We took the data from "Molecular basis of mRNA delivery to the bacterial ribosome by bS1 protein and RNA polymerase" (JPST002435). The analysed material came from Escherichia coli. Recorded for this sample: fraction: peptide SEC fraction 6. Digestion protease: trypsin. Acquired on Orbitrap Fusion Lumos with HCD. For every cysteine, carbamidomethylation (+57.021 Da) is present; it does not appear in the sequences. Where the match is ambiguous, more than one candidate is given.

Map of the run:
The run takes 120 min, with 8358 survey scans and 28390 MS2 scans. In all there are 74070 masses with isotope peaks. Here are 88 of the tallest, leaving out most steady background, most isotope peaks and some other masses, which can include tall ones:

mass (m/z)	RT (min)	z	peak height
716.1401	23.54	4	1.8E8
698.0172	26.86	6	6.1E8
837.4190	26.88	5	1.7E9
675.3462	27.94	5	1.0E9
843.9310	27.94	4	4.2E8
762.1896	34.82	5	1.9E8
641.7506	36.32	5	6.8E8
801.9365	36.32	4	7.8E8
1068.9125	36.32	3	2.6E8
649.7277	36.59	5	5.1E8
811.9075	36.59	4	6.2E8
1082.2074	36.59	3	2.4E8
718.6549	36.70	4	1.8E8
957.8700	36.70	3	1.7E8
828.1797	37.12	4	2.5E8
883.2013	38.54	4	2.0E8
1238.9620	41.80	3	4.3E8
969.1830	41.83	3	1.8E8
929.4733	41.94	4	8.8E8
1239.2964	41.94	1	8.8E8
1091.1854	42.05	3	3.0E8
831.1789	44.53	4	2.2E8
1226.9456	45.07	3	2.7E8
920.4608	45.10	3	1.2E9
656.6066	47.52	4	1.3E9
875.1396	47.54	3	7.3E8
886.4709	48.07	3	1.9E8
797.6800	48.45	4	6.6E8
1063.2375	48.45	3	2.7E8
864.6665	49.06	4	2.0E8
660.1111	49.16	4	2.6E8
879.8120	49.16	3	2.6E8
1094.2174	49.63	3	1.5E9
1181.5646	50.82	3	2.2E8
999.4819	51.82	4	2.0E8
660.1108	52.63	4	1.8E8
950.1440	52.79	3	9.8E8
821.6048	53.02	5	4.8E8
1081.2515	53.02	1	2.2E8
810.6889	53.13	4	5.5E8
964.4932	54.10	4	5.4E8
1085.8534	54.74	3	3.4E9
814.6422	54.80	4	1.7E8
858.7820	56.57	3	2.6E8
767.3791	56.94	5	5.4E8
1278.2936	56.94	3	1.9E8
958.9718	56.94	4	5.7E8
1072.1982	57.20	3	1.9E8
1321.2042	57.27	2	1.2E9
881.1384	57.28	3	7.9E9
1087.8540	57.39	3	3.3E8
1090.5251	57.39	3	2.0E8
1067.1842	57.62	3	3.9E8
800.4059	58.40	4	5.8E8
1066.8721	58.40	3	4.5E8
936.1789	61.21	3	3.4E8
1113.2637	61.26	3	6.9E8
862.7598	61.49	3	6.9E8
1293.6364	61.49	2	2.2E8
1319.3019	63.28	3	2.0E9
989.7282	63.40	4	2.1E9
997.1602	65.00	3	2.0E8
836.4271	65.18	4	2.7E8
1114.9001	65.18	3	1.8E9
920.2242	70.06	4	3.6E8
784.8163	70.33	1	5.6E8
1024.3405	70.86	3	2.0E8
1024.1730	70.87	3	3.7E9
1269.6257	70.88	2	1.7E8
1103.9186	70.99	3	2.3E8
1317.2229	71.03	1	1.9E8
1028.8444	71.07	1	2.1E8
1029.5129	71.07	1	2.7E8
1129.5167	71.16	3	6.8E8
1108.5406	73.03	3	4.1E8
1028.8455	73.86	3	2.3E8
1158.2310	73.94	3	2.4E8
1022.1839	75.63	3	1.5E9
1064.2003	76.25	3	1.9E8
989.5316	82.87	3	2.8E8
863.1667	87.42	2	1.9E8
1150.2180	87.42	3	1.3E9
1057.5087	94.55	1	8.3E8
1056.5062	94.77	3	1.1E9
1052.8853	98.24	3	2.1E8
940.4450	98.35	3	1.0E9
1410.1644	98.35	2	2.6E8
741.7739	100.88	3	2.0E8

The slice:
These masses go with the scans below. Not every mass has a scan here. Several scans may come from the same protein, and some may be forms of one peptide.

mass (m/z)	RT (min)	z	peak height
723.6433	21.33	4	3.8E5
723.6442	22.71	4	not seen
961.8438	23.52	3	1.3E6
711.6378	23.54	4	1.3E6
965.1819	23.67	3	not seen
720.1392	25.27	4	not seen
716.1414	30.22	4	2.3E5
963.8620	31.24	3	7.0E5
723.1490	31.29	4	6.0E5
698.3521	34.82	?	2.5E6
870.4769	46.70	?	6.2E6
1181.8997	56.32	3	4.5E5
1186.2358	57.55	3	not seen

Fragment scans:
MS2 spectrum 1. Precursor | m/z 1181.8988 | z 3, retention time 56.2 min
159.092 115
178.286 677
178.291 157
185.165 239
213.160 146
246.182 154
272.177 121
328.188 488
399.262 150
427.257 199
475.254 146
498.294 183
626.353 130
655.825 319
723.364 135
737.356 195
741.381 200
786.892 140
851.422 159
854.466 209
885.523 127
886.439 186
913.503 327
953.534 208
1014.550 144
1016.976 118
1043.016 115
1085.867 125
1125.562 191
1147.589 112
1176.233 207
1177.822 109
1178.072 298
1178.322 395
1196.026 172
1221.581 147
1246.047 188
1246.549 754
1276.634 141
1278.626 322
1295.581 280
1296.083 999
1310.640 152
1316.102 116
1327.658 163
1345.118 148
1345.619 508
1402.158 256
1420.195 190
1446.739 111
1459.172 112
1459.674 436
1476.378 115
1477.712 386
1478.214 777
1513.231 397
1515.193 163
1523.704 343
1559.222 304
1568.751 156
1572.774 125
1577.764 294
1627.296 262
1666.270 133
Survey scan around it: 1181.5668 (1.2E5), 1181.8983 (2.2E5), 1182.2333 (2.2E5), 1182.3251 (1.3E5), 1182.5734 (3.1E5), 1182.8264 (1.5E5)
Sequences that fit:
* LVDVAQDLVVTEDDCGTHEGIMMTPVIEGGDVK as its M+1 isotope (prob. 0.70)
From: DNA-directed RNA polymerase subunit beta' (rpoC, P0A8T8), if the peptide is right
Interpreted peaks: y24^2 M+1 1296.083 | y23^2 M+1 1246.549 | y25^2 M+1 1345.619 | b3 328.188 | y27^2 M+1 1459.674 | y9 913.503 | y24^2 1295.581 | a2 185.165 | b8 854.466 | b9 953.534 | b7 741.381 | b4 427.257 | y23^2 1246.047 | b5 498.294 | y2 246.182 | a4 399.262 | y25^2 1345.118 | y5 475.254 | b2 213.160 | y10 1014.550 | y12 1276.634 | b7-18 723.364 | b6 626.353 | y27^2 1459.172 | y14 1446.739

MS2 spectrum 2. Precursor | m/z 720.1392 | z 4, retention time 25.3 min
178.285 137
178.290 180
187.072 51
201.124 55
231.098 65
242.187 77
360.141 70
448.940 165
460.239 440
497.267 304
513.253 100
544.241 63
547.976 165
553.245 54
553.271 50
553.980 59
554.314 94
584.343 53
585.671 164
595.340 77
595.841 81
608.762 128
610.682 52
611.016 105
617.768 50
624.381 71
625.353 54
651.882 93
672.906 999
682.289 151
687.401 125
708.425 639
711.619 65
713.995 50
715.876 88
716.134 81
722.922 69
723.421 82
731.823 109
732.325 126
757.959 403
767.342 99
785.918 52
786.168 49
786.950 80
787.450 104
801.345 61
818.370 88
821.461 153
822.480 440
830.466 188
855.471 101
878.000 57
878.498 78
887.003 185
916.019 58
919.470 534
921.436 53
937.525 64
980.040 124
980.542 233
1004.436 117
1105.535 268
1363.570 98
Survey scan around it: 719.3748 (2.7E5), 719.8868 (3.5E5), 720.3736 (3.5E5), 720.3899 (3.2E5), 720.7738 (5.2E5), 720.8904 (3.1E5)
Sequences that fit:
* GHIINKGEAIGVIAAQSIGEPGTQLTM(+15.99)R (prob. 0.90)
From: DNA-directed RNA polymerase subunit beta' (rpoC, P0A8T8)
Interpreted peaks: y8 919.470 | y8^2 460.239 | y10 1105.535 | b20^2 M+1 980.542 | b17^2 830.466 | b18^2 887.003 | b17-18^2 821.461 | b14^2 687.401 | b20^2 980.040 | b19^3 M+1 611.016 | b16^2 M+1 787.450 | y8-64 855.471 | b17^3 M+1 554.314 | b13^2 651.882 | precursor-17^4 715.876 | b15^2 M+1 723.421 | b12^2 M+1 595.841 | b16^2 786.950 | b18-17^2 878.498 | b12^2 595.340 | b15^2 722.922 | b17^3 553.980 | b18-18^2 878.000 | b19^3 610.682 | y10^2 553.271
Apparently also in the isolation window: QLAEDNFGETEEVAPPTLRPVPPVSGK/4 at m/z 720.12, with y6 584.343 | b7 818.370 | b9 1004.436 | b12 1363.570

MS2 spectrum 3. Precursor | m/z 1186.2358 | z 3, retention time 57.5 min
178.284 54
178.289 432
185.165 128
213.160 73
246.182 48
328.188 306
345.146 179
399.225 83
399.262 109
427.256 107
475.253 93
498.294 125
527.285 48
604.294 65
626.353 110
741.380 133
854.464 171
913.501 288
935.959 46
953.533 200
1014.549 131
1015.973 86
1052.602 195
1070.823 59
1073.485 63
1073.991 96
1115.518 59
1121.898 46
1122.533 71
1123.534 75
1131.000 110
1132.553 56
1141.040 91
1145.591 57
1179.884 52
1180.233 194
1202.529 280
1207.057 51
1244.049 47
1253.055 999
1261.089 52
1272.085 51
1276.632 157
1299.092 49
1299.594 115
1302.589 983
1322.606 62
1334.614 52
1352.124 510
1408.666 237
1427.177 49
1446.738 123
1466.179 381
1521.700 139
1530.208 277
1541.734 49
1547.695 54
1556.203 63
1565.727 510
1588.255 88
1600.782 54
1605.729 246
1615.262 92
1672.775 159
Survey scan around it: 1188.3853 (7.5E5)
Sequences that fit:
* LVDVAQDLVVTE(+14.02)DDCGTHEGIMMTPVIEGGDVK (prob. 0.85)
From: DNA-directed RNA polymerase subunit beta' (rpoC, P0A8T8)
Interpreted peaks: y23^2 1253.055 | y24^2 1302.589 | y25^2 1352.124 | y29^2 1565.727 | y27^2 1466.179 | b3 328.188 | y9 913.501 | y22^2 1202.529 | y28^2 1530.208 | y26^2 1408.666 | b9 953.533 | b10 1052.602 | precursor-18^3 1180.233 | b8 854.464 | y31^2 1672.775 | y12 1276.632 | y28-17^2 1521.700 | b7 741.380 | y10 1014.549 | a2 185.165 | b5 498.294 | y14 1446.738 | b6 626.353 | y21^2 1131.000 | a4 399.262 | b4 427.256 | y20^2 M+1 1073.991 | y5 475.253 | y30^2 1615.262 | b21^2 1141.040 | y19^2 1015.973 | int. VIEG 399.225 | b2 213.160 | y6 604.294 | y20^2 1073.485 | b24^2 1322.606 | y31^3 1115.518 | y11 1145.591 | b23^2 1272.085 | b28^2 1541.734 | y2 246.182 | y23-18^2 1244.049 | y18^2 935.959

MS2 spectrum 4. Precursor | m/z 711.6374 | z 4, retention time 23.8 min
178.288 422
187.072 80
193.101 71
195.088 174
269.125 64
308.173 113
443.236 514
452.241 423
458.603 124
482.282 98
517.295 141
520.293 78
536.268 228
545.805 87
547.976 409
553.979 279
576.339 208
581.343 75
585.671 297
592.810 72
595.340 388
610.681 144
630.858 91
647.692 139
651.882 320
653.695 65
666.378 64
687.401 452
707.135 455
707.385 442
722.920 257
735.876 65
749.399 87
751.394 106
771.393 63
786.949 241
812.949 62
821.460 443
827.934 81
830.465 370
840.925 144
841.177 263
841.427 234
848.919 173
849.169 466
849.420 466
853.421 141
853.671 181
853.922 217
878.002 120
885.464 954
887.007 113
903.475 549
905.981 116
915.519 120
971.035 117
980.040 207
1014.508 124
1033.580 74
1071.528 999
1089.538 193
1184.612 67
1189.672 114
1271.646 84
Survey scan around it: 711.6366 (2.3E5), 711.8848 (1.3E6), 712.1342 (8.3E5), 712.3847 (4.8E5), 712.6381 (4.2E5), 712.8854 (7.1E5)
Sequences that fit:
* GHIINKGEAIGVIAAQSIGE(-18.01)PGTQLTMR (prob. 0.45)
* GHIINKGEAIGVIAAQSIGEPGT(-18.01)QLTMR (prob. 0.30)
* GHIINKGEAIGVIAAQSIGEPGTQLT(-18.01)MR (prob. 0.05)
From: DNA-directed RNA polymerase subunit beta' (rpoC, P0A8T8)
Interpreted peaks, taking the likeliest candidate: y10 1071.528 | y8-18 885.464 | y8 903.475 | y8-18^2 443.236 | precursor-18^4 707.135 | b14^2 687.401 | b17-18^2 821.460 | precursor-17^4 707.385 | y8^2 452.241 | b12^2 595.340 | b17^2 830.465 | b13^2 651.882 | b17^3 553.979 | b15^2 722.920 | b16^2 786.949 | y10^2 536.268 | b2 195.088 | b19^3 610.681 | b10^2 517.295 | b20^3 647.692 | b14^3 458.603 | y9 1014.508 | b18-18^2 878.002 | b19^2 915.519 | b20^2 971.035 | y18^2 905.981 | b12 1189.672 | b18^2 887.007 | b3 308.173 | b15^3 482.282 | b11^2 545.805 | y6 749.399 | y12 1271.646 | y16^2 827.934 | int. GE 187.072 | y4 520.293 | b10 1033.580 | y11^2 592.810 | y11 1184.612 | y14^2 735.876 | y15^2 771.393

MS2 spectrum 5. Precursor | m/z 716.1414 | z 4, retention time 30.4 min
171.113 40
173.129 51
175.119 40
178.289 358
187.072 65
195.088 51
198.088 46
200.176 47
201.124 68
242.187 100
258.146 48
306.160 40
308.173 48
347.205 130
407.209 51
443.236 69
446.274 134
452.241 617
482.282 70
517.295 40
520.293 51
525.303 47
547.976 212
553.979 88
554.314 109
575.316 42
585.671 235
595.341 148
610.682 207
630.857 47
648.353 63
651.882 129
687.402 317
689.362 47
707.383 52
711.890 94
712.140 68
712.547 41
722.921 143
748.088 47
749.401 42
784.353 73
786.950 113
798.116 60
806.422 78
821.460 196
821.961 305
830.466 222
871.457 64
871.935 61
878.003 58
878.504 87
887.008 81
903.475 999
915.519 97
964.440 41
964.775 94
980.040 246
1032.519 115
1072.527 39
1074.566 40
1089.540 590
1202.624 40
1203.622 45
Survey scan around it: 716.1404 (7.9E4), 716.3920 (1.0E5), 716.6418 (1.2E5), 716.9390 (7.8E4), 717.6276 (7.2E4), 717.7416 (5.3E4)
Against scan 2, this peptide measures about 15.99 Da lighter. The peaks in common include that scan's b14^2, b15^2, b16^2, b17^2, b17^3, b18^2, b19^3 and b20^2. Moved by the same mass, divided by the ion's charge: scan 2's y8 to 903.475, y8^2 to 452.241, y10 to 1089.540.
Sequences that fit:
* GHIINKGEAIGVIAAQSIGEPGTQLTMR (prob. 0.99)
From: DNA-directed RNA polymerase subunit beta' (rpoC, P0A8T8)
Interpreted peaks: y8 903.475 | y8^2 452.241 | y10 1089.540 | b14^2 687.402 | b17-18^2 M+1 821.961 | b20^2 980.040 | b17^2 830.466 | b19^3 610.682 | b17-18^2 821.460 | b12^2 595.341 | b15^2 722.921 | b13^2 651.882 | y9 1032.519 | b16^2 786.950 | b17^3 M+1 554.314 | b19^2 915.519 | precursor-17^4 711.890 | b17^3 553.979 | b18-18^2 M+1 878.504 | b18^2 887.008 | y7 806.422 | b15^3 482.282 | y8-18^2 443.236 | int. SI 201.124 | precursor-17^4 M+1 712.140 | int. GE 187.072 | y5 648.353 | b18-18^2 878.003 | b2 195.088 | y3 407.209 | y4 520.293 | int. SI-28 173.129 | int. SIG 258.146 | b3 308.173 | y11 M+1 1203.622 | y6 749.401 | b10^2 517.295 | y2 306.160 | y11 1202.624 | int. IG 171.113 | y1 175.119

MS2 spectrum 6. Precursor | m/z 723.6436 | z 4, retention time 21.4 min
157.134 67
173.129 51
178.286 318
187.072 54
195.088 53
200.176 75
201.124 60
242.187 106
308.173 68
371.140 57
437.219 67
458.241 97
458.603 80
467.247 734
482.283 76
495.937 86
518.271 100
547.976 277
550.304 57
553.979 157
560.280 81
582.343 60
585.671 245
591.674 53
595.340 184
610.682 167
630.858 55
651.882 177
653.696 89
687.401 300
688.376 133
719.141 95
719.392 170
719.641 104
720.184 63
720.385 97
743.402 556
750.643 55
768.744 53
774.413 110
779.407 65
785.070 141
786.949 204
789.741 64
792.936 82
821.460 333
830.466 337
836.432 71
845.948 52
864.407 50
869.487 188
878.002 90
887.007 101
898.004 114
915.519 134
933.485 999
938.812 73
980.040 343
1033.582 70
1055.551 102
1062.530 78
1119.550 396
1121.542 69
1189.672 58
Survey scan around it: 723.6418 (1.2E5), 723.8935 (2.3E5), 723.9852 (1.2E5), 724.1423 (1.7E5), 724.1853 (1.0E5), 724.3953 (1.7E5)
Against scan 2, this peptide measures about 14.02 Da heavier. Recurring here: scan 2's b13^2, b14^2, b16^2, b17^2, b17^3, b18^2, b19^3 and b20^2. Moved by the same mass, divided by the ion's charge: that scan's y8 to 933.485, y8^2 to 467.247, y10 to 1119.550, y10^2 to 560.280.
Sequences that fit:
* GHIINKGEAIGVIAAQSIGEPGTQLTM(+15.99)R(+14.02) (prob. 0.85)
From: DNA-directed RNA polymerase subunit beta' (rpoC, P0A8T8)
Interpreted peaks: y8 933.485 | y8^2 467.247 | y10 1119.550 | b20^2 980.040 | b17^2 830.466 | b17-18^2 821.460 | b14^2 687.401 | b16^2 786.949 | y8-64 869.487 | b12^2 595.340 | b13^2 651.882 | precursor-17^4 719.392 | b19^3 610.682 | b17^3 553.979 | b19^2 915.519 | precursor-17^4 M+1 719.641 | y10-64 1055.551 | b18^2 887.007 | b5-17 518.271 | y8-18^2 458.241 | precursor-18^4 719.141 | b18-18^2 878.002 | b20^3 653.696 | y10^2 560.280 | b14^3 458.603 | y9 1062.530 | b15^3 482.283 | y7 836.432 | b10 1033.582 | b3 308.173 | y3 437.219 | y6 779.407 | int. SI 201.124 | b12 1189.672 | y4 550.304 | int. GE 187.072 | b2 195.088 | b18^3 591.674 | int. SI-28 173.129

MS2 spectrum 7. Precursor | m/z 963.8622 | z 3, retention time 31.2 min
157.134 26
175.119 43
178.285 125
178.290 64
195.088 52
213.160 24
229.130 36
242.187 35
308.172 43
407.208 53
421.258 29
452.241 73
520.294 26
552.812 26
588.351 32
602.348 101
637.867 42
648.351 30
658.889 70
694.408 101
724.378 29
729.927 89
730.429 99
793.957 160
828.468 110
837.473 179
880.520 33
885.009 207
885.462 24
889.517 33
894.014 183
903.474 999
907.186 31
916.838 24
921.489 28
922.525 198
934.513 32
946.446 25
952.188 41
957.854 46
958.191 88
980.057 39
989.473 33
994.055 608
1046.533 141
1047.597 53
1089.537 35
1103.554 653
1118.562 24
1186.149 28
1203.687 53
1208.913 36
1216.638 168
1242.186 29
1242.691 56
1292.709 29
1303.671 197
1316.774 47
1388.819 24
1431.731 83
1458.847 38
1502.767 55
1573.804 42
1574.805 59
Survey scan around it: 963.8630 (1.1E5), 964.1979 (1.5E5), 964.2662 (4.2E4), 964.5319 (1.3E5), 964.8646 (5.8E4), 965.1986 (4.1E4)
Compared with scan 5, this peptide measures about 28.03 Da heavier. The peaks in common include scan 5's b2, b3, y1, y3, y4, y5, y8 and y8^2. Moved by the same mass, divided by the ion's charge: scan 5's b20^2 to 994.055.
Sequences that fit:
* GHIINKGE(+14.02)AIGVIAAQSIGE(+14.02)PGTQLTMR (prob. 0.80)
* GHIINK(+14.02)GEAIGVIAAQSIGE(+14.02)PGTQLTMR (prob. 0.10)
From: DNA-directed RNA polymerase subunit beta' (rpoC, P0A8T8)
Interpreted peaks, taking the likeliest candidate: y8 903.474 | y10 1103.554 | b20^2 994.055 | b18-18^2 885.009 | b19^2 922.525 | y12 1303.671 | b18^2 894.014 | b17^2 837.473 | y11 1216.638 | b16^2 793.957 | y9 1046.533 | b17-18^2 828.468 | b12^2 602.348 | b14^2 694.408 | b15^2 M+1 730.429 | b15^2 729.927 | precursor-17^3 958.191 | y13 1431.731 | y8^2 452.241 | b13^2 658.889 | y15 M+1 1574.805 | b25^2 M+1 1242.691 | y14 1502.767 | b10 1047.597 | b12 1203.687 | y3 407.208 | b2 195.088 | b13 1316.774 | precursor-18^3 957.854 | y1 175.119 | b3 308.172 | y15 1573.804 | b15 1458.847 | b9 934.513 | y5 648.351 | b4 421.258 | b26^2 1292.709 | b25^2 1242.186 | b11^2 552.812 | y4 520.294 | int. VI 213.160 | y8-18 885.462

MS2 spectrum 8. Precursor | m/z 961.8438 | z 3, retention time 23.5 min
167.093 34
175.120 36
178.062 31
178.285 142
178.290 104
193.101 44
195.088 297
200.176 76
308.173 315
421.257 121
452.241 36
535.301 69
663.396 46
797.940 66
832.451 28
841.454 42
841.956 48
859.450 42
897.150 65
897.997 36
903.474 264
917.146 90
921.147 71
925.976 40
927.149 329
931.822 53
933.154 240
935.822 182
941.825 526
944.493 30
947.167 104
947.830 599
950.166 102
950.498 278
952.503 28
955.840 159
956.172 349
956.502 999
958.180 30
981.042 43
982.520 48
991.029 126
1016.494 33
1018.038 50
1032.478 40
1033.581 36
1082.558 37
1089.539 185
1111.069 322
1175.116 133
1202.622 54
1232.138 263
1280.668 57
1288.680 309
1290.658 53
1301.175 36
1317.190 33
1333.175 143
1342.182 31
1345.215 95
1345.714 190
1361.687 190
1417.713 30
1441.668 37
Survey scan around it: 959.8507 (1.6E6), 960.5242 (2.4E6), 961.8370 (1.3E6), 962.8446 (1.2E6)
Sequences that fit: unidentified

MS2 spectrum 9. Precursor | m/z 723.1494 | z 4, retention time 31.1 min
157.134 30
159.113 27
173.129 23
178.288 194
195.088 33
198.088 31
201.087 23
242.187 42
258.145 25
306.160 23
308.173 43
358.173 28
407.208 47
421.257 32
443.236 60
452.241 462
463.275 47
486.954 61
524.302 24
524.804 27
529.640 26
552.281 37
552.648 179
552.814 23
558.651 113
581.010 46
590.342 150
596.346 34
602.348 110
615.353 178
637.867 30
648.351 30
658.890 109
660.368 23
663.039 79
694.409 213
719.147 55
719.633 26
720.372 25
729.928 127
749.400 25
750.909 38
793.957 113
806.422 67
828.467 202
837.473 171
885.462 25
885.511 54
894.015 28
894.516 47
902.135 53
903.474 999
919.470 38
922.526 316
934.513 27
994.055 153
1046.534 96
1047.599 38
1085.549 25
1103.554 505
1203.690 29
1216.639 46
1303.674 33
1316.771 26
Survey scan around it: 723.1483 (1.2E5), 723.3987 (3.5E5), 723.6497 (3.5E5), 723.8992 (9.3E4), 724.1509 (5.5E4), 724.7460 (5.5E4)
Relative to scan 5, this peptide measures about 28.03 Da heavier. Shared peaks include scan 5's b3, y2, y3, y5, y6, y7, y8 and y8^2. Moved by the same mass, divided by the ion's charge: scan 5's b20^2 to 994.055.
Sequences that fit:
* GHIINKGE(+14.02)AIGVIAAQSIGE(+14.02)PGTQLTMR (prob. 0.80)
* GHIINK(+14.02)GEAIGVIAAQSIGE(+14.02)PGTQLTMR (prob. 0.10)
From: DNA-directed RNA polymerase subunit beta' (rpoC, P0A8T8)
Interpreted peaks, taking the likeliest candidate: y8 903.474 | y10 1103.554 | y8^2 452.241 | b19^2 922.526 | b14^2 694.409 | b25^3 828.467 | b19^3 615.353 | b17^2 837.473 | b20^2 994.055 | b15^2 729.928 | b17^3 558.651 | b16^2 793.957 | b12^2 602.348 | b13^2 658.890 | y9 1046.534 | b20^3 663.039 | y7 806.422 | b15^3 486.954 | y8-18^2 443.236 | b14^3 463.275 | b18^2 M+1 894.516 | y3 407.208 | y11 1216.639 | b3 308.173 | b10 1047.599 | y10^2 552.281 | b18^3 596.346 | b2 195.088 | y12 1303.674 | b4 421.257 | y5 648.351 | b12 1203.690 | b18^2 894.015 | int. AAQS 358.173 | b9 934.513 | b10^2 M+1 524.804 | b13 1316.771 | b16^3 529.640 | y6 749.400 | y10-18 1085.549 | y8-18 885.462 | int. SIG 258.145 | b10^2 524.302 | b11^2 552.814 | y2 306.160 | int. GE(+14.02) 201.087

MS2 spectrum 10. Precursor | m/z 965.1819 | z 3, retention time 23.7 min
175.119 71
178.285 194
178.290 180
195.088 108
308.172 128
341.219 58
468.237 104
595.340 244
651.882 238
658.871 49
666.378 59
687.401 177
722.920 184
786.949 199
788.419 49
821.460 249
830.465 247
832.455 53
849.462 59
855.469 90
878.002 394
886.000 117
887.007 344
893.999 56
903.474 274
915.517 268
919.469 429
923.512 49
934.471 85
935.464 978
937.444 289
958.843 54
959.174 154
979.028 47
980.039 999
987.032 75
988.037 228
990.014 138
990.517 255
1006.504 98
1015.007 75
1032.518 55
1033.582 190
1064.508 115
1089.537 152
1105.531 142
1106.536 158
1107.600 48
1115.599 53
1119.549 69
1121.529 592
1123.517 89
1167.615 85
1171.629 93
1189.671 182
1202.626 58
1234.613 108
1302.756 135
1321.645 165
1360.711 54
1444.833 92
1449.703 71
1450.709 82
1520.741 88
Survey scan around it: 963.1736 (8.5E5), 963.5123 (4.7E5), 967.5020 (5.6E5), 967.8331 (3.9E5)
Relative to scan 5, the neutral mass is about 31.99 Da heavier. Recurring here: scan 5's b14^2, b15^2, b16^2, b17^2, b18^2, b19^2, b20^2 and y1. Shifted by that mass, divided by the ion's charge: scan 5's y8 to 935.464, y8^2 to 468.237, y9 to 1064.508, y10 to 1121.529, y11 to 1234.613.
Sequences that fit:
* GHIINKGEAIGVIAAQSIGEPGTQLTM(+31.99)R (prob. 0.85)
From: DNA-directed RNA polymerase subunit beta' (rpoC, P0A8T8)
Interpreted peaks: b20^2 980.039 | y8 935.464 | y10 1121.529 | b18-18^2 878.002 | b18^2 887.007 | b9-17 903.474 | b19^2 915.517 | b17-18^2 821.460 | b17^2 830.465 | b12^2 595.340 | b13^2 651.882 | b16^2 786.949 | b10 1033.582 | b15^2 722.920 | b12 1189.671 | b14^2 687.401 | y12 1321.645 | precursor-18^3 959.174 | b13 1302.756 | b3 308.172 | y9 1064.508 | b2 195.088 | y11 1234.613 | y8^2 468.237 | b24^2 1171.629 | b15 1444.833 | y14 1520.741 | y13 M+1 1450.709 | y13 1449.703 | y1 175.119 | b8 849.462 | int. IIN 341.219 | b23^2 1107.600

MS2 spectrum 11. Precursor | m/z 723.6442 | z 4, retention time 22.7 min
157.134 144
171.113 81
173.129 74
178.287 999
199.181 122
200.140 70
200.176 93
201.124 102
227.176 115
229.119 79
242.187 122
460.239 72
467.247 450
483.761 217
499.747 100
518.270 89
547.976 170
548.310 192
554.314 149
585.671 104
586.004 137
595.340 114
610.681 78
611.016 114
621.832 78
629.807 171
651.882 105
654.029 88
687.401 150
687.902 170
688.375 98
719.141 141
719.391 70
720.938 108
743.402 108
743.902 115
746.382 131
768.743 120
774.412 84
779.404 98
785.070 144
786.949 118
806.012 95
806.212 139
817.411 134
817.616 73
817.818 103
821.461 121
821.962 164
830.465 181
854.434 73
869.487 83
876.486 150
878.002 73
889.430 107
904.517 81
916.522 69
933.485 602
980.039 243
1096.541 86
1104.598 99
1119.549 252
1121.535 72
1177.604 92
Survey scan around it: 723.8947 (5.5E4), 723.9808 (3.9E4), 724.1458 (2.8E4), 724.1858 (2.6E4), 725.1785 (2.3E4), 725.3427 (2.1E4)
Sequences that fit:
* GHIINKGEAIGVIAAQSIGEPGTQLTM(+15.99)R(+14.02) (prob. 0.35)
From: DNA-directed RNA polymerase subunit beta' (rpoC, P0A8T8), if the peptide is right
Interpreted peaks: y8 933.485 | y8^2 467.247 | y10 1119.549 | b20^2 980.039 | b17^2 830.465 | b14^2 M+1 687.902 | b17-18^2 M+1 821.962 | b14^2 687.401 | precursor-18^4 719.141 | b17-18^2 821.461 | b16^2 786.949 | b19^3 M+1 611.016 | b12^2 595.340 | b13^2 651.882 | y6 779.404 | b5-17 518.270 | y8-64 869.487 | b19^3 610.681 | b18-18^2 878.002 | precursor-17^4 719.391

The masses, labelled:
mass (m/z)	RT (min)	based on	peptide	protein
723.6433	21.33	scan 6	GHIINKGEAIGVIAAQSIGEPGTQLTM(+15.99)R(+14.02)	rpoC
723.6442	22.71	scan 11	GHIINKGEAIGVIAAQSIGEPGTQLTM(+15.99)R(+14.02) (only a guess)	rpoC, if the peptide is right
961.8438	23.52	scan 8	unlabelled	-
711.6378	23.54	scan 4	GHIINKGEAIGVIAAQSIGE(-18.01)PGTQLTMR (site uncertain)	rpoC
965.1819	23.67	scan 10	GHIINKGEAIGVIAAQSIGEPGTQLTM(+31.99)R	rpoC
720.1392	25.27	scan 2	GHIINKGEAIGVIAAQSIGEPGTQLTM(+15.99)R	rpoC
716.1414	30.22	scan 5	GHIINKGEAIGVIAAQSIGEPGTQLTMR	rpoC
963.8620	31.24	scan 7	GHIINKGE(+14.02)AIGVIAAQSIGE(+14.02)PGTQLTMR (site uncertain)	rpoC
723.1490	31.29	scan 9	GHIINKGE(+14.02)AIGVIAAQSIGE(+14.02)PGTQLTMR (site uncertain)	rpoC
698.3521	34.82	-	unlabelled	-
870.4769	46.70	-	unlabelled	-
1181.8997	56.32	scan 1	LVDVAQDLVVTEDDCGTHEGIMMTPVIEGGDVK as its M+1 isotope (uncertain)	rpoC, if the peptide is right
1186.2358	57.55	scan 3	LVDVAQDLVVTE(+14.02)DDCGTHEGIMMTPVIEGGDVK	rpoC

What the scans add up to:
- Scans 2, 3, 4, 5, 6, 7, 9 and 10: 2 peptides of DNA-directed RNA polymerase subunit beta' (rpoC, P0A8T8). These scans cover residues 800-832 and 906-933 of its 1407 residues. Scans 1 and 11 may belong here too.